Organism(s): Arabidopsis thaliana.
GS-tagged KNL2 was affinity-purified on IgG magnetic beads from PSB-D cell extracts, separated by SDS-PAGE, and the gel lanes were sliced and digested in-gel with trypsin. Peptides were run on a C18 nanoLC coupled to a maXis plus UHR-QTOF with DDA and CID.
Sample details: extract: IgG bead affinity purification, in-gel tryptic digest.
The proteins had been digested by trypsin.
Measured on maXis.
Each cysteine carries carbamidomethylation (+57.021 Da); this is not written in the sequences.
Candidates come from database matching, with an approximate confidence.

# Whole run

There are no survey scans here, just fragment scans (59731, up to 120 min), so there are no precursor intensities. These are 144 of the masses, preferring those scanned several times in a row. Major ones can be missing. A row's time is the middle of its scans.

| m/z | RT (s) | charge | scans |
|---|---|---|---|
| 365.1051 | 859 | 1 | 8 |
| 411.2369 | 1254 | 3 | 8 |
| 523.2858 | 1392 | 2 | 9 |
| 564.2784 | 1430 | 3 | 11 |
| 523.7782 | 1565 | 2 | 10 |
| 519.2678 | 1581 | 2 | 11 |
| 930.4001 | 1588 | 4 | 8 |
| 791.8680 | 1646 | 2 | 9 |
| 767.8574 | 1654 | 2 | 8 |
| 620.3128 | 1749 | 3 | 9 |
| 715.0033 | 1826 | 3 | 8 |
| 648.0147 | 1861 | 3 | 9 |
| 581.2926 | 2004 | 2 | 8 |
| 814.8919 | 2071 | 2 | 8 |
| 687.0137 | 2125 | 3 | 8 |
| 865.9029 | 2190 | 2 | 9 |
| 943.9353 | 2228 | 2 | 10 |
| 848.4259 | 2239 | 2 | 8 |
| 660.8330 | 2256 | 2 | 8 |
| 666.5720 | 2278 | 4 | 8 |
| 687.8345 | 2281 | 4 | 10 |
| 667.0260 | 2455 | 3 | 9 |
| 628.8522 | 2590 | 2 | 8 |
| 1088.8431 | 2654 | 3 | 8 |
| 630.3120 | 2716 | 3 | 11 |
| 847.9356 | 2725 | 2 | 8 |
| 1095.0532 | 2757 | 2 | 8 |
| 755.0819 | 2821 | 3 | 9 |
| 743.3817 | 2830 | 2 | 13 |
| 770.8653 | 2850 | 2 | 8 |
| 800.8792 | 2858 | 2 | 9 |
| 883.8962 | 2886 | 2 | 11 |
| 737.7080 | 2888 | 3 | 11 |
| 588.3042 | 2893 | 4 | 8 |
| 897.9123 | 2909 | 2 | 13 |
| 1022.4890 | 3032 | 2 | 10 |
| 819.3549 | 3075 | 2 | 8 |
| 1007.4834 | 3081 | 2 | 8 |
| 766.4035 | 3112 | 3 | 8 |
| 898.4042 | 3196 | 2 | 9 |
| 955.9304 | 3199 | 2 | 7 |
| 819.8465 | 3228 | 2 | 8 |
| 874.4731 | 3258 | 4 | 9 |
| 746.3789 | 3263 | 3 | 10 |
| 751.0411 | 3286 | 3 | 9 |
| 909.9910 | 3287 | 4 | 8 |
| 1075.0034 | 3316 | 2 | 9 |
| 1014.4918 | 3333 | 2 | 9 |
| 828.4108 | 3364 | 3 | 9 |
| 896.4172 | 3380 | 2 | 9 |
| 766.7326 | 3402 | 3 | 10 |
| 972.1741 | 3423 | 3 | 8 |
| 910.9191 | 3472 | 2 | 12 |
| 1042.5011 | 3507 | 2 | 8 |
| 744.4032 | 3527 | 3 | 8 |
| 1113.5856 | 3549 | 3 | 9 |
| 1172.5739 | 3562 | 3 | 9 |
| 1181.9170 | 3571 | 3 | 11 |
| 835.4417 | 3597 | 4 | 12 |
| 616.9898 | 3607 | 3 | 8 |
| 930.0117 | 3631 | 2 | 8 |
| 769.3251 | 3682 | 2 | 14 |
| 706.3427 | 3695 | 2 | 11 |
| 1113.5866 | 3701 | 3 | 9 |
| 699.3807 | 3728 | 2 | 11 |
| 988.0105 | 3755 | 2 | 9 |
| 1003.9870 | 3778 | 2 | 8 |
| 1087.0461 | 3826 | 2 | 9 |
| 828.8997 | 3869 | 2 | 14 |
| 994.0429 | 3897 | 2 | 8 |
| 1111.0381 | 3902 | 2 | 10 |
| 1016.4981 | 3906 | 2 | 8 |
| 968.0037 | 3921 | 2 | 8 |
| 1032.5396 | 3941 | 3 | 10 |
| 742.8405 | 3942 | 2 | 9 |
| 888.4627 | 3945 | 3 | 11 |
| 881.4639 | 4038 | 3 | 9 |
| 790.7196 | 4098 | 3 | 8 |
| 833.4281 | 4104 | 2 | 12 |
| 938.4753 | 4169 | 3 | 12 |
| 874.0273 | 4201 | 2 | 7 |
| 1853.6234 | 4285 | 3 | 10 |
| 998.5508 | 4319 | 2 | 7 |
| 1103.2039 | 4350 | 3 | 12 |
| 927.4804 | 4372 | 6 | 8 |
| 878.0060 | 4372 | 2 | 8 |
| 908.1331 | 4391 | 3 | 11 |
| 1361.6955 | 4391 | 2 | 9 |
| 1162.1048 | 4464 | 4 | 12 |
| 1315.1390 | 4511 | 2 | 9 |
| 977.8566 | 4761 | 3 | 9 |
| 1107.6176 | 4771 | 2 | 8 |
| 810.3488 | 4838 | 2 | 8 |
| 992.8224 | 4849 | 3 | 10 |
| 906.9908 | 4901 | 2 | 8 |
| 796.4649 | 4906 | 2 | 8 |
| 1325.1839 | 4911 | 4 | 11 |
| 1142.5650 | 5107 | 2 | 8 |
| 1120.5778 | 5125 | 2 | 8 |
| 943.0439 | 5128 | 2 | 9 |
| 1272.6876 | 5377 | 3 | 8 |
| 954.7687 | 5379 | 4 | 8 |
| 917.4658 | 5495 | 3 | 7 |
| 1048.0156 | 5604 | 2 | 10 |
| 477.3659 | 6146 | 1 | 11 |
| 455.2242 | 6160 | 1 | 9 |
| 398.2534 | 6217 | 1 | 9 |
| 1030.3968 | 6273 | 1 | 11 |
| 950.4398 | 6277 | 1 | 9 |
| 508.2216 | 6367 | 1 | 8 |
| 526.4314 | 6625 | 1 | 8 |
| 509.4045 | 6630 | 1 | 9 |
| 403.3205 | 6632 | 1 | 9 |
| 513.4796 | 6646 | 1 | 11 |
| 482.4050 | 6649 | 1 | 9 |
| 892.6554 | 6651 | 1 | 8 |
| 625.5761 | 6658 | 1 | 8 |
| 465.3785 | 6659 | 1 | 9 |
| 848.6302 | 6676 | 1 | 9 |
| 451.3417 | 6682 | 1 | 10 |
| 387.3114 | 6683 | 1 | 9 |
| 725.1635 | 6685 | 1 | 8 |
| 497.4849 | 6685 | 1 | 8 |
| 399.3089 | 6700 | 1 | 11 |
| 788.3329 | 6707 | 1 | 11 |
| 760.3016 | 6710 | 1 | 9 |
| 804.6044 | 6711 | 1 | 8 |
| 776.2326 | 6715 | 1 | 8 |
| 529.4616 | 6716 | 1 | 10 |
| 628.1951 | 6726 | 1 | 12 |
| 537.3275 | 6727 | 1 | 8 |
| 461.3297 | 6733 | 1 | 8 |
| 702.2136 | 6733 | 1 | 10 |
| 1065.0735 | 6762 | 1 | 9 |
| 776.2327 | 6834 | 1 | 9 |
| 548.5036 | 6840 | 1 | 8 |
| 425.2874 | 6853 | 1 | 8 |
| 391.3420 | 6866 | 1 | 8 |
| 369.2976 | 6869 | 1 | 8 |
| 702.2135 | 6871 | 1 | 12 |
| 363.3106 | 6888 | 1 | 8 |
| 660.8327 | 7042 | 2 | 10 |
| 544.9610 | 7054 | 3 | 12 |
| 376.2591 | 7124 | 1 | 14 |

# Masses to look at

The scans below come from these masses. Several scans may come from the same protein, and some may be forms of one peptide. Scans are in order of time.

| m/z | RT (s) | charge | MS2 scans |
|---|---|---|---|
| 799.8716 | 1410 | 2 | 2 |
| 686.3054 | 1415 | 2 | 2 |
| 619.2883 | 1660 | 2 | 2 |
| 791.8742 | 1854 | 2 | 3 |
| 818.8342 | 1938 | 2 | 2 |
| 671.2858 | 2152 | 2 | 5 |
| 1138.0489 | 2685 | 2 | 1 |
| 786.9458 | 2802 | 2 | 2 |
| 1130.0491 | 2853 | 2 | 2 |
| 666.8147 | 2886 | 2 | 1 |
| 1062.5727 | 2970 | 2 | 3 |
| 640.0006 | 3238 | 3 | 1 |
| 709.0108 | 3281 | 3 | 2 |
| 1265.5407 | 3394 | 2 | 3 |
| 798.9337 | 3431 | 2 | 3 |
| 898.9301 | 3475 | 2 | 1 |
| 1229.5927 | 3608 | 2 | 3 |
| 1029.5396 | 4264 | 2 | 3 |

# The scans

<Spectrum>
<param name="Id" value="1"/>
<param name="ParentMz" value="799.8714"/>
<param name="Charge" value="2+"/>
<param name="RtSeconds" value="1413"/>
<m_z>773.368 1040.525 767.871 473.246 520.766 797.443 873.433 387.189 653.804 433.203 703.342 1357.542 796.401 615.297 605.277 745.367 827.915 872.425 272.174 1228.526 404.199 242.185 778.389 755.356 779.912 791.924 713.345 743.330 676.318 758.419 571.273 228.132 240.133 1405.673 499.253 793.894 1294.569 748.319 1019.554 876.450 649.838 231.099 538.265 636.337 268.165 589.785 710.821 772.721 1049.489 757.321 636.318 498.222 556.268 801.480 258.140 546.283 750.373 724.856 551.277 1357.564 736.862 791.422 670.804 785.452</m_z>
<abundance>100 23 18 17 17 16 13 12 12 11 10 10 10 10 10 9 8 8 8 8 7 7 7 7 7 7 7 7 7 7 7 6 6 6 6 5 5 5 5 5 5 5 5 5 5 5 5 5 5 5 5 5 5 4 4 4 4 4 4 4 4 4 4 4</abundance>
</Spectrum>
Proposed sequence: LKEDQM(ox)EYIEER
ID confidence: long shot
Lower-ranked matches: LKEDQM(ox)EYLEER, long shot
Mass alone cannot separate the I and L versions.
Assigned peaks for the leading candidate:
m/z 242.185: b(2)+
m/z 433.203: y(3)+
m/z 546.283: y(4)+
m/z 743.330: y(11)++
m/z 767.871: prec-CH4SO++
m/z 1049.489: y(8)-CH4SO+
m/z 1228.526: y(9)+
m/z 1357.564: y(10)+

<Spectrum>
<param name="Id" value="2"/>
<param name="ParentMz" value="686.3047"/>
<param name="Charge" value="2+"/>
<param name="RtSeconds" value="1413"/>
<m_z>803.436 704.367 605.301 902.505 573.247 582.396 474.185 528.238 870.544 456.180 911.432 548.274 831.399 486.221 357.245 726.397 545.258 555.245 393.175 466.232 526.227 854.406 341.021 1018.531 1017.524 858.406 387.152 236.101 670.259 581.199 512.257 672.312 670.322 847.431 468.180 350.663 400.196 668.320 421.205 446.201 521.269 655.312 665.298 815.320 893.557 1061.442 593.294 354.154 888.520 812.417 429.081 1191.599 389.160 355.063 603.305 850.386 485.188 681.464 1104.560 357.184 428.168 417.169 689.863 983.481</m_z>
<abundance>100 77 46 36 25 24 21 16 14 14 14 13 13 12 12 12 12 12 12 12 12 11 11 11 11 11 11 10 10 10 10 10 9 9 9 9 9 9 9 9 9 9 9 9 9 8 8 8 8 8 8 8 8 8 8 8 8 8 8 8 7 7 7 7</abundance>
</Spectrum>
Proposed sequence: M(ox)GGQAGADQFVM(ox)K
ID confidence: toss-up
Lower-ranked matches: none in contention
Assigned peaks:
m/z 847.431: y(8)-CH4SO+
m/z 854.406: y(7)+
m/z 911.432: y(8)+
m/z 1061.442: b(11)-NH3+

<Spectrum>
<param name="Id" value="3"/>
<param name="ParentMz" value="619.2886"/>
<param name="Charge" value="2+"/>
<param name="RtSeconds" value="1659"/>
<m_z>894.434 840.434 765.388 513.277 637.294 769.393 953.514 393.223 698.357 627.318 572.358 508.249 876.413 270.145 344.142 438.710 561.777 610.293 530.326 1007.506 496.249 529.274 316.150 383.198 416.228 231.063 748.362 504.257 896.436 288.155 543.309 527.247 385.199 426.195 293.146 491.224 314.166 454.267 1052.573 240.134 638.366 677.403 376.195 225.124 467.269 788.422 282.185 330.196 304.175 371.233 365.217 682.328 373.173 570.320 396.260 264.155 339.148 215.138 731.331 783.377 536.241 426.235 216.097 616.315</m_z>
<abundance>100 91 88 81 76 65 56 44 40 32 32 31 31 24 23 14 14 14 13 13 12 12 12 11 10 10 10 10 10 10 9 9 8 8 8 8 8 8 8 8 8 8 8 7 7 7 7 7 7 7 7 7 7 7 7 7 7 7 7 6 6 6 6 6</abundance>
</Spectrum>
Proposed sequence: DDIEKEDAFR
ID confidence: near certain
Lower-ranked matches: none in contention
Assigned peaks:
m/z 231.063: b(2)+
m/z 304.175: y(2)-H2O+
m/z 316.150: a(3)+
m/z 344.142: b(3)+
m/z 373.173: internal KED
m/z 376.195: y(3)-NH3+
m/z 383.198: y(6)++
m/z 393.223: y(3)+
m/z 438.710: y(7)-H2O++
m/z 491.224: y(4)-NH3+
m/z 504.257: y(8)++
m/z 508.249: y(4)+
m/z 561.777: y(9)++
m/z 610.293: prec-H2O++
m/z 637.294: y(5)+
m/z 748.362: y(6)-NH3+
m/z 765.388: y(6)+
m/z 876.413: y(7)-H2O+
m/z 894.434: y(7)+
m/z 1007.506: y(8)+

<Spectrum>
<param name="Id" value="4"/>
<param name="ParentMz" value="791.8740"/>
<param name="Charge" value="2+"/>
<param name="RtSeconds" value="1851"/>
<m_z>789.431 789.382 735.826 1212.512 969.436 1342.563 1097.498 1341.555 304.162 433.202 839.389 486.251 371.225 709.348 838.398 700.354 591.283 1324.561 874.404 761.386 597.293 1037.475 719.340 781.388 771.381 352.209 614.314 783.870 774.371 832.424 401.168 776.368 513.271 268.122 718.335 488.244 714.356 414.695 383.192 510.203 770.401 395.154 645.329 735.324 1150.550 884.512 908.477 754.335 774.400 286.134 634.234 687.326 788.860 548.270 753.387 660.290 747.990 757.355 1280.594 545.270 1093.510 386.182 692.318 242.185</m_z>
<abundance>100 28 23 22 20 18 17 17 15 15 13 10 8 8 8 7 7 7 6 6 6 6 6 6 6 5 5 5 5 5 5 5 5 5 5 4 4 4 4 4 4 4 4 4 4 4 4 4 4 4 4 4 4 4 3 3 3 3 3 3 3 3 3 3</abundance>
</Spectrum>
Proposed sequence: LKEDQMEYIEER
ID confidence: toss-up
Lower-ranked matches: LKEDQMEYLEER, toss-up
Mass alone cannot separate the I and L versions.
Assigned peaks for the leading candidate:
m/z 242.185: b(2)+
m/z 304.162: y(2)+
m/z 371.225: b(3)+
m/z 433.202: y(3)+
m/z 486.251: b(4)+
m/z 597.293: b(5)-NH3+
m/z 614.314: b(5)+
m/z 692.318: y(5)-NH3+
m/z 709.348: y(5)+
m/z 735.324: y(11)++
m/z 838.398: y(6)+
m/z 874.404: b(7)+
m/z 969.436: y(7)+
m/z 1037.475: b(8)+
m/z 1097.498: y(8)+
m/z 1150.550: b(9)+
m/z 1212.512: y(9)+
m/z 1324.561: y(10)-NH3+
m/z 1341.555: y(10)+
m/z 1342.563: y(10)+ M+1

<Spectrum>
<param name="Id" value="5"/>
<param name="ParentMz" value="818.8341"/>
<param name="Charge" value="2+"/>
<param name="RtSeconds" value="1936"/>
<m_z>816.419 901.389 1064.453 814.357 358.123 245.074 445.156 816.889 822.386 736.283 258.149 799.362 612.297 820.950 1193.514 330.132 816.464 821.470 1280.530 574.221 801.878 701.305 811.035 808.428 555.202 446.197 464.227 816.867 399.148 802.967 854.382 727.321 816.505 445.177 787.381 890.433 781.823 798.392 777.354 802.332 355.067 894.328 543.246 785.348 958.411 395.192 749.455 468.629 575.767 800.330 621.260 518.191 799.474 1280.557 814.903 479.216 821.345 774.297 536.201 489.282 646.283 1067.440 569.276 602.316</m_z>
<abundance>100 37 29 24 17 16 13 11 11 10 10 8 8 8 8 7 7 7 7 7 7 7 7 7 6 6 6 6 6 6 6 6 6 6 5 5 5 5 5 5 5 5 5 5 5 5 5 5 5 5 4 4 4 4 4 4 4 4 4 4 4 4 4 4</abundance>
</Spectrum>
Proposed sequence: (ac)-ADESQYSSDTYSNK
ID confidence: near certain
Lower-ranked matches: none in contention
Assigned peaks:
m/z 330.132: a(3)+
m/z 358.123: b(3)+
m/z 445.156: b(4)+
m/z 555.202: b(5)-H2O+
m/z 612.297: y(5)+
m/z 727.321: y(6)+
m/z 736.283: b(6)+
m/z 814.357: y(7)+
m/z 901.389: y(8)+
m/z 1064.453: y(9)+

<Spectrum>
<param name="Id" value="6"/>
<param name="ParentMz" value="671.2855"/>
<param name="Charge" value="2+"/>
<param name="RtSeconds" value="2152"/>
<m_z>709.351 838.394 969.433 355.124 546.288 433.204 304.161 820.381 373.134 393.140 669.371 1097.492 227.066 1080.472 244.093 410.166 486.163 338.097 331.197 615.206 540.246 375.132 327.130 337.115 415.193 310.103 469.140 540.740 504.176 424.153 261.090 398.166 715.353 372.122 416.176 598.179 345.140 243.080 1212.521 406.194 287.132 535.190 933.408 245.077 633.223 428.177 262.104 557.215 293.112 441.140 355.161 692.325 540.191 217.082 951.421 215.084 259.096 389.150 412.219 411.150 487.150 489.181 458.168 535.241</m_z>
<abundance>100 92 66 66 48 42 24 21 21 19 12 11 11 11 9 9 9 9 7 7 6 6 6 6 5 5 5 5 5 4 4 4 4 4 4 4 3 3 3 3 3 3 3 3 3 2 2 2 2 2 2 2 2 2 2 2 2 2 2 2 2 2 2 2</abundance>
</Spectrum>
Proposed sequence: EDQMEYIEER
ID confidence: toss-up
Lower-ranked matches: EDQMEYLEER, toss-up
Mass alone cannot separate the I and L versions.
Assigned peaks for the leading candidate:
m/z 217.082: a(2)+
m/z 227.066: b(2)-H2O+
m/z 243.080: internal ME-H2O
m/z 244.093: internal DQ
m/z 245.077: b(2)+
m/z 261.090: internal ME
m/z 287.132: y(2)-NH3+
m/z 293.112: internal EY
m/z 304.161: y(2)+
m/z 345.140: a(3)+
m/z 355.124: b(3)-H2O+
m/z 373.134: b(3)+
m/z 375.132: internal DQM
m/z 389.150: internal QME
m/z 415.193: y(3)-H2O+
m/z 416.176: y(3)-NH3+
m/z 424.153: internal MEY
m/z 433.204: y(3)+
m/z 486.163: b(4)-H2O+
m/z 487.150: b(4)-NH3+
m/z 504.176: b(4)+
m/z 535.241: internal EYIE
m/z 540.246: y(8)-H2O++
m/z 540.740: y(8)-NH3++
m/z 546.288: y(4)+
m/z 615.206: b(5)-H2O+
m/z 633.223: b(5)+
m/z 692.325: y(5)-NH3+
m/z 709.351: y(5)+
m/z 820.381: y(6)-H2O+
m/z 838.394: y(6)+
m/z 951.421: y(7)-H2O+
m/z 969.433: y(7)+
m/z 1080.472: y(8)-NH3+
m/z 1097.492: y(8)+
m/z 1212.521: y(9)+

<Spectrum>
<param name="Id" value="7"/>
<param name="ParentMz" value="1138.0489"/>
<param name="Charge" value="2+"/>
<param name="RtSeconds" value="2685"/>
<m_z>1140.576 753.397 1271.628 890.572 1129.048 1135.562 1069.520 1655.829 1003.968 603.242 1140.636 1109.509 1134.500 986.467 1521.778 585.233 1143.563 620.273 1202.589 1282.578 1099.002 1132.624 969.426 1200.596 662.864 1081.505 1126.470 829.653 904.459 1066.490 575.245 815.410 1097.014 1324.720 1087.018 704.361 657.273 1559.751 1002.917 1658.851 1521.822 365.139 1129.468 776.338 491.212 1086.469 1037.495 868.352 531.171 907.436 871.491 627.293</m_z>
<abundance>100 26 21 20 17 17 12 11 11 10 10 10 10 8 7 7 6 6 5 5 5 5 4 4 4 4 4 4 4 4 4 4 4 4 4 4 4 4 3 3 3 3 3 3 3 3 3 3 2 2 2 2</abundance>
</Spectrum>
Proposed sequence: QM(ox)SGTVPSSIPVSYGSFQGTTK
ID confidence: toss-up
Lower-ranked matches: none in contention
Assigned peaks:
m/z 603.242: b(6)-NH3+
m/z 620.273: b(6)+
m/z 986.467: b(10)-H2O+
m/z 1129.048: prec-H2O++
m/z 1200.596: b(12)+
m/z 1271.628: y(12)+
m/z 1655.829: y(16)+

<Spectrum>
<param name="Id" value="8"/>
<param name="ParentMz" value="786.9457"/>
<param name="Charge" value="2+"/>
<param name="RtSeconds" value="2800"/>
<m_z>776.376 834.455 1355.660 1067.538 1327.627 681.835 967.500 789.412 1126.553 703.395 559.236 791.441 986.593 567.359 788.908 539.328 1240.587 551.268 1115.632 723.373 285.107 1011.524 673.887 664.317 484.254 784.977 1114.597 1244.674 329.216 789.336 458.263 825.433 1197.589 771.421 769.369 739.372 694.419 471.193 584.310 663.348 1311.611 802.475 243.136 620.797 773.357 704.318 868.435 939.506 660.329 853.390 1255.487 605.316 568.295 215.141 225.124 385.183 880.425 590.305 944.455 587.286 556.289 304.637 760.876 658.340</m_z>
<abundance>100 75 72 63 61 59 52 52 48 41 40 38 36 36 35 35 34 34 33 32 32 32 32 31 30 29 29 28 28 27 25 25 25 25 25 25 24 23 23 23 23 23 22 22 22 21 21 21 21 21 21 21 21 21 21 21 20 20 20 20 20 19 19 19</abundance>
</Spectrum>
Proposed sequence: SKLEEAIVDNTLLK
ID confidence: very likely
Lower-ranked matches: none in contention
Assigned peaks:
m/z 329.216: b(3)+
m/z 458.263: b(4)+
m/z 484.254: b(9)-H2O++
m/z 658.340: b(6)+
m/z 703.395: y(6)+
m/z 771.421: b(7)+
m/z 802.475: y(7)+
m/z 967.500: b(9)-H2O+
m/z 986.593: y(9)+
m/z 1115.632: y(10)+
m/z 1244.674: y(11)+

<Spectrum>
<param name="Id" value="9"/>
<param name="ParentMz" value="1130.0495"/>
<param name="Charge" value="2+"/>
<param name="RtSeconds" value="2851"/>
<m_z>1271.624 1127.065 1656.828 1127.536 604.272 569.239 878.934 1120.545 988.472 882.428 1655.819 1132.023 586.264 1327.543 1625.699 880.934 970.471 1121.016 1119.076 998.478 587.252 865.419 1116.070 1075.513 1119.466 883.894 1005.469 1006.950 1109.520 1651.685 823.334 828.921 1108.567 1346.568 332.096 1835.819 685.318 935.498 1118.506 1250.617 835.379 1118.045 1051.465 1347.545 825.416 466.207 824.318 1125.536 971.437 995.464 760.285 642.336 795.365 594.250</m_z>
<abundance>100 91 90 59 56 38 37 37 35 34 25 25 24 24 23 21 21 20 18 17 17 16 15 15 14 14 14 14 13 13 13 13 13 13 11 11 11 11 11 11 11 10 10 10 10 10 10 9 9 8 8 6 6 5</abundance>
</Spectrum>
Proposed sequence: QMSGTVPSSIPVSYGSFQGTTK
ID confidence: toss-up
Lower-ranked matches: none in contention
Assigned peaks:
m/z 586.264: b(6)-H2O+
m/z 587.252: b(6)-NH3+
m/z 604.272: b(6)+
m/z 971.437: b(10)-NH3+
m/z 988.472: b(10)+
m/z 1271.624: b(13)+
m/z 1655.819: y(16)+

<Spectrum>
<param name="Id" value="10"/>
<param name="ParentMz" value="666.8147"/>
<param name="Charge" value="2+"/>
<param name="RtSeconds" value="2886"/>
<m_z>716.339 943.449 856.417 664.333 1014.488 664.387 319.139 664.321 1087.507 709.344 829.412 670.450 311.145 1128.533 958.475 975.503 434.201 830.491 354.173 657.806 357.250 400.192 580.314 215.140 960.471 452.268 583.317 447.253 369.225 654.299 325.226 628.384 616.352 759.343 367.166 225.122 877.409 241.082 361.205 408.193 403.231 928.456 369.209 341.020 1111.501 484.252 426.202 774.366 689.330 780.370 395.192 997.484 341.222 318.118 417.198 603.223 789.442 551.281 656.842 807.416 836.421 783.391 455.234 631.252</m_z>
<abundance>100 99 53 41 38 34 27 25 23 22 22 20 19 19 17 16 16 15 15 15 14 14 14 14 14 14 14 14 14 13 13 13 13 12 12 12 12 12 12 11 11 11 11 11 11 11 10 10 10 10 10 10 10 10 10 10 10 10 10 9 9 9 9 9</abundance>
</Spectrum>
Proposed sequence: GFNASFEELYR
ID confidence: near certain
Lower-ranked matches: none in contention
Assigned peaks:
m/z 319.139: b(3)+
m/z 580.314: y(4)+
m/z 657.806: prec-H2O++
m/z 709.344: y(5)+
m/z 856.417: y(6)+
m/z 943.449: y(7)+
m/z 1014.488: y(8)+
m/z 1111.501: y(9)-NH3+
m/z 1128.533: y(9)+

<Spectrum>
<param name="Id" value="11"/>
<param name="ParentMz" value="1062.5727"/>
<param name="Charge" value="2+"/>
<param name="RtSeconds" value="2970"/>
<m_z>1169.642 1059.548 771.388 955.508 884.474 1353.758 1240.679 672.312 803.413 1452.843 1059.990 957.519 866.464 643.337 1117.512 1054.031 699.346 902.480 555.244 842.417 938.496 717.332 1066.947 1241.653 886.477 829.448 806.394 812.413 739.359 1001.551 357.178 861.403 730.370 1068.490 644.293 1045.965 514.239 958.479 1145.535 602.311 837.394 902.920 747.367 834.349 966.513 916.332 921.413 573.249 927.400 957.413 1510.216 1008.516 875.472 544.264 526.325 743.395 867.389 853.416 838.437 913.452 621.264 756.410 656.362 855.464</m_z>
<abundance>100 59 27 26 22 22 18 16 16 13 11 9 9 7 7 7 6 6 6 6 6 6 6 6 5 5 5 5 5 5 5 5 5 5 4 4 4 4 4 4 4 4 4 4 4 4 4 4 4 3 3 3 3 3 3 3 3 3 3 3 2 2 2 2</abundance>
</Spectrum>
Proposed sequence: QVESEVVIAPAVVPEETTVK
ID confidence: likely
Lower-ranked matches: VQESEVVIAPAVVPEETTVK, long shot
The order of two neighbouring residues is in doubt.
Assigned peaks for the leading candidate:
m/z 357.178: b(3)+
m/z 555.244: b(5)-H2O+
m/z 573.249: b(5)+
m/z 672.312: b(6)+
m/z 743.395: a(7)+
m/z 771.388: b(7)+
m/z 803.413: y(7)+
m/z 866.464: b(8)-H2O+
m/z 875.472: y(17)-H2O++
m/z 884.474: b(8)+
m/z 902.480: y(8)+
m/z 938.496: b(9)-NH3+
m/z 955.508: b(9)+
m/z 1001.551: y(9)+
m/z 1169.642: y(11)+
m/z 1240.679: y(12)+
m/z 1353.758: y(13)+
m/z 1452.843: y(14)+

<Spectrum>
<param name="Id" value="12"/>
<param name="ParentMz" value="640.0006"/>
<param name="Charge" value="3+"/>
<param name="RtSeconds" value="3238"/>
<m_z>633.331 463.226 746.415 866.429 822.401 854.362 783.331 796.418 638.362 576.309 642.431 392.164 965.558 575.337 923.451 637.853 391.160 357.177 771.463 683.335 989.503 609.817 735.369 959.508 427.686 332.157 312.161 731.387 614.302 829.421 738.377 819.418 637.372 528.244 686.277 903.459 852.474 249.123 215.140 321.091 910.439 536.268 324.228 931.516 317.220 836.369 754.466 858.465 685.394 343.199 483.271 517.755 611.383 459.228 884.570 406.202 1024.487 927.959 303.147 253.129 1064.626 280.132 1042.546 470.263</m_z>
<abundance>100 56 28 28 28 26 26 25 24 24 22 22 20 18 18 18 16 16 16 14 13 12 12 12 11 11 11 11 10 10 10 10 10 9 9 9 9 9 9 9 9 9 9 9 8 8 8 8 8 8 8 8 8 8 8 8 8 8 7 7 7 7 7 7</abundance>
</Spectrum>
Proposed sequence: LAWIRPDLVAPHMDHF
ID confidence: very likely
Lower-ranked matches: none in contention
Assigned peaks:
m/z 303.147: y(2)+
m/z 392.164: y(6)++
m/z 427.686: y(7)++
m/z 685.394: b(12)++
m/z 686.277: y(5)+
m/z 783.331: y(6)+
m/z 852.474: b(7)+
m/z 854.362: y(7)+
m/z 965.558: b(8)+
m/z 1064.626: b(9)+

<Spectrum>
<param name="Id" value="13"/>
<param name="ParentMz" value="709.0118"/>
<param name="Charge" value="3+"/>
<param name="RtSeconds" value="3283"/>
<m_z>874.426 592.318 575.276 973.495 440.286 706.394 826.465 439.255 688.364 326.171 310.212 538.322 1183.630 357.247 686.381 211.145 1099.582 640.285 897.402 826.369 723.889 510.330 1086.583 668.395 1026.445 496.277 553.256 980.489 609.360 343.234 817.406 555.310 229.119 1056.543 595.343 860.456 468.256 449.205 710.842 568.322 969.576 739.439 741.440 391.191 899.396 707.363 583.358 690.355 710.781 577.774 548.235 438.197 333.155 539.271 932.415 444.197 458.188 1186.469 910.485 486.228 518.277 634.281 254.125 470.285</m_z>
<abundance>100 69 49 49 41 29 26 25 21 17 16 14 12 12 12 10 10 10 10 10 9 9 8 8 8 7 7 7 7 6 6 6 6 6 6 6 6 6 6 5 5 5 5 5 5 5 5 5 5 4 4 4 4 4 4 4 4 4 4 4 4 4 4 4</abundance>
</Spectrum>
Proposed sequence: HMLGNSWAECLSALDPPVK
ID confidence: near certain
Lower-ranked matches: none in contention
Assigned peaks:
m/z 326.171: internal LDP
m/z 343.234: y(3)+
m/z 440.286: y(4)+
m/z 449.205: b(8)++
m/z 470.285: y(9)++
m/z 553.256: b(5)+
m/z 555.310: y(5)+
m/z 640.285: b(6)+
m/z 668.395: y(6)+
m/z 739.439: y(7)+
m/z 826.369: b(7)+
m/z 826.465: y(8)+
m/z 897.402: b(8)+
m/z 1026.445: b(9)+
m/z 1099.582: y(10)+
m/z 1186.469: b(10)+

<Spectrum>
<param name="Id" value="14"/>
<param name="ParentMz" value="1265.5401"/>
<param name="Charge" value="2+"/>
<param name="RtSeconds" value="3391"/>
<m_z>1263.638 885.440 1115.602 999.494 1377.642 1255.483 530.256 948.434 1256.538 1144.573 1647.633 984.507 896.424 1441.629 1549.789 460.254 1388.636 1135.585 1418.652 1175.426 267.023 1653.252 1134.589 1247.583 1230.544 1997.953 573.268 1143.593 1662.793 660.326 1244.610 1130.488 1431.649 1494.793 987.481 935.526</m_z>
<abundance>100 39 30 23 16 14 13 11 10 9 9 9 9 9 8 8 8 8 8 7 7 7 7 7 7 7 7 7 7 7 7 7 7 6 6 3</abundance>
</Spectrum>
Proposed sequence: unknown

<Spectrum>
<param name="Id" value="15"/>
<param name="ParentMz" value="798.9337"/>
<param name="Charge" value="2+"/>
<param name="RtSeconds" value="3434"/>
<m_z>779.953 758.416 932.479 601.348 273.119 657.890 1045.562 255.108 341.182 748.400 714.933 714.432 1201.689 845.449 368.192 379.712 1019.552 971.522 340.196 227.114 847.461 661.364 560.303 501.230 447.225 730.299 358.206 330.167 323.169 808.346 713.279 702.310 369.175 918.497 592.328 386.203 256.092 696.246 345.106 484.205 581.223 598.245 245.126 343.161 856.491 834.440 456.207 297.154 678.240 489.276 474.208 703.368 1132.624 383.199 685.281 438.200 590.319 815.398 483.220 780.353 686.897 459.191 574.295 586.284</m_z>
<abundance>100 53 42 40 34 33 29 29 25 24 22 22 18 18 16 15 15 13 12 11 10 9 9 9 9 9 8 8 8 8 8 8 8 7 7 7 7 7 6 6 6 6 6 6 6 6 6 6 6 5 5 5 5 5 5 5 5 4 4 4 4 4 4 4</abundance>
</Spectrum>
Proposed sequence: SLYTITAVPFTEVR
ID confidence: very likely
Lower-ranked matches: none in contention
Assigned peaks:
m/z 386.203: y(3)-NH3+
m/z 447.225: b(4)-H2O+
m/z 560.303: b(5)-H2O+
m/z 661.364: b(6)-H2O+
m/z 748.400: y(6)+
m/z 847.461: y(7)+
m/z 918.497: y(8)+
m/z 1019.552: y(9)+
m/z 1132.624: y(10)+

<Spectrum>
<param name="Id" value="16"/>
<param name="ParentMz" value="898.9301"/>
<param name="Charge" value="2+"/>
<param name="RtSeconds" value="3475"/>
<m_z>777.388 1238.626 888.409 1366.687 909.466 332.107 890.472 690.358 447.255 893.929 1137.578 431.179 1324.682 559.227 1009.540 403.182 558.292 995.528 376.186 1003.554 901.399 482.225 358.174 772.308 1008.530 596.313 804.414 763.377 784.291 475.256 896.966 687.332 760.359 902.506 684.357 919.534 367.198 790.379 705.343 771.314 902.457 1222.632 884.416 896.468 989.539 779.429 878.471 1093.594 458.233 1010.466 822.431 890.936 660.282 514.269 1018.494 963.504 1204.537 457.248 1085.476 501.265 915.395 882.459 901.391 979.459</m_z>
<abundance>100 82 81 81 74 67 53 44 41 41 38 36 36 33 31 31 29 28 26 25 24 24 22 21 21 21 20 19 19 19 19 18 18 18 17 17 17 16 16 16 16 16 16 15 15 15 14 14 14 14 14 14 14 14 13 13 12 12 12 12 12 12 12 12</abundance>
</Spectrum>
Proposed sequence: SEDVQTEVSQVLN(deam)GYK
ID confidence: near certain
Lower-ranked matches: none in contention
Assigned peaks:
m/z 332.107: b(3)+
m/z 367.198: y(3)+
m/z 403.182: a(4)+
m/z 431.179: b(4)+
m/z 482.225: y(4)+
m/z 559.227: b(5)+
m/z 660.282: b(6)+
m/z 771.314: b(7)-H2O+
m/z 772.308: b(7)-NH3+
m/z 822.431: y(7)+
m/z 909.466: y(8)+
m/z 1008.530: y(9)+
m/z 1085.476: b(10)-H2O+
m/z 1137.578: y(10)+
m/z 1238.626: y(11)+
m/z 1366.687: y(12)+

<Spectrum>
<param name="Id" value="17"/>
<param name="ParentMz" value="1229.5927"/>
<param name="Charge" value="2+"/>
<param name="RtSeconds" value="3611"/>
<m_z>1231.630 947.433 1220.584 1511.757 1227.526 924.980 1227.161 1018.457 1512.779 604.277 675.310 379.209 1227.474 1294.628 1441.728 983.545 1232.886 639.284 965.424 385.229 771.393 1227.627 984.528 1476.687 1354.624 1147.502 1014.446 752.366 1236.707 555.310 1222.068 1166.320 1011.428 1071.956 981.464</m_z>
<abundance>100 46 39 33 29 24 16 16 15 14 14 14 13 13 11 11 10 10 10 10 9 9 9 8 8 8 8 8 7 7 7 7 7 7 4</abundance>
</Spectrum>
Proposed sequence: AEQLITDVLQEAEAGNTAGSGGGGGR
ID confidence: very likely
Lower-ranked matches: none in contention
Assigned peaks:
m/z 555.310: b(5)+
m/z 604.277: y(8)+
m/z 675.310: y(9)+
m/z 771.393: b(7)+
m/z 947.433: y(12)+
m/z 983.545: b(9)+
m/z 1018.457: y(13)+
m/z 1147.502: y(14)+
m/z 1220.584: prec-H2O++
m/z 1294.628: b(12)-NH3+
m/z 1511.757: b(14)+

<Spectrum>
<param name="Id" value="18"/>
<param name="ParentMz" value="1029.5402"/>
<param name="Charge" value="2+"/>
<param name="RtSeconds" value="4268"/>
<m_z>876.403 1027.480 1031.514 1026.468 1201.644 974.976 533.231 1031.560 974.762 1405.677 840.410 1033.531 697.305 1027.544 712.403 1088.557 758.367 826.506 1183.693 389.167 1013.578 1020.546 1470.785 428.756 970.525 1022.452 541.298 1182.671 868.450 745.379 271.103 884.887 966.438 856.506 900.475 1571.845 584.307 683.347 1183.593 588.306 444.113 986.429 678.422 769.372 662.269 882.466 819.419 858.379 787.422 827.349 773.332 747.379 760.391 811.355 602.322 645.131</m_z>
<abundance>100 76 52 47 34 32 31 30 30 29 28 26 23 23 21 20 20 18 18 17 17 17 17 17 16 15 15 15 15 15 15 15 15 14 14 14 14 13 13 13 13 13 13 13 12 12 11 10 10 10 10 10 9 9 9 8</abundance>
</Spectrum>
Proposed sequence: TTADVVGNVLLVTIEGDDAR
ID confidence: very likely
Lower-ranked matches: none in contention
Assigned peaks:
m/z 389.167: b(4)+
m/z 533.231: y(5)+
m/z 662.269: y(6)+
m/z 758.367: b(8)+
m/z 840.410: b(9)-NH3+
m/z 876.403: y(8)+
m/z 970.525: b(10)+
m/z 1088.557: y(10)+
m/z 1182.671: b(12)+
m/z 1201.644: y(11)+

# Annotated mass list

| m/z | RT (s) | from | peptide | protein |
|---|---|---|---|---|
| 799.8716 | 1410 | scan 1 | LKEDQM(ox)EYIEER (only a guess) | HSP90-3 (or a close relative), if the peptide is right |
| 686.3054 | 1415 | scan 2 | M(ox)GGQAGADQFVM(ox)K (uncertain) | K Homology domain-containing protein (A0A5S9X187), if the peptide is right |
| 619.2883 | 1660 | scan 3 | DDIEKEDAFR | TRN1 |
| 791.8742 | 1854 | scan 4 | LKEDQMEYIEER (I or L uncertain) | HSP90-3 (or a close relative) |
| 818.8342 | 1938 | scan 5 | (ac)-ADESQYSSDTYSNK | K Homology domain-containing protein (A0A5S9X187) |
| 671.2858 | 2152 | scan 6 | EDQMEYIEER (I or L uncertain) | HSP90-3 (or a close relative) |
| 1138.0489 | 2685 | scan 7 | QM(ox)SGTVPSSIPVSYGSFQGTTK (uncertain) | K Homology domain-containing protein (A0A5S9X187), if the peptide is right |
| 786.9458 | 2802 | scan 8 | SKLEEAIVDNTLLK | PATL4 |
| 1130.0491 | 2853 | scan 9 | QMSGTVPSSIPVSYGSFQGTTK (uncertain) | K Homology domain-containing protein (A0A5S9X187), if the peptide is right |
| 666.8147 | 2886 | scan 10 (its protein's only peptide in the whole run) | GFNASFEELYR | EXO70F1 (rests on one peptide) |
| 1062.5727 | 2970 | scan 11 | QVESEVVIAPAVVPEETTVK (uncertain) | PATL4, if the peptide is right |
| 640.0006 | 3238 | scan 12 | LAWIRPDLVAPHMDHF | TRN1 |
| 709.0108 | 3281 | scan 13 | HMLGNSWAECLSALDPPVK | TRN1 |
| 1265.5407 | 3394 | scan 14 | unknown | - |
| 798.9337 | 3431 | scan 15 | SLYTITAVPFTEVR | TBC1 domain family member 15 (F4KG91) |
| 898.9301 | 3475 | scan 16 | SEDVQTEVSQVLN(deam)GYK | TRN1 |
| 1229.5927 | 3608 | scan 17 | AEQLITDVLQEAEAGNTAGSGGGGGR | K Homology domain-containing protein (A0A5S9X187) |
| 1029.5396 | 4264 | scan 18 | TTADVVGNVLLVTIEGDDAR | hypothetical protein (A0A7G2FK42) |

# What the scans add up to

- Scans 3, 12, 13 and 16: 4 peptides of Transportin-1 (TRN1, Q8H0U4). These scans cover residues 780-795, 808-817 and 849-883 of its 891 residues.
- Scans 4 and 6: 2 peptides of Heat shock protein 90-3 (HSP90-3, P51818). These scans cover residues 178-189 of its 699 residues. Each could also come from a close relative. Scan 1 may belong here too.
- Scans 5 and 17: 2 peptides of K Homology domain-containing protein (C24_LOCUS8841, A0A5S9X187). These scans cover residues 2-15 and 196-221 of its 637 residues. Scans 2, 7 and 9 may belong here too.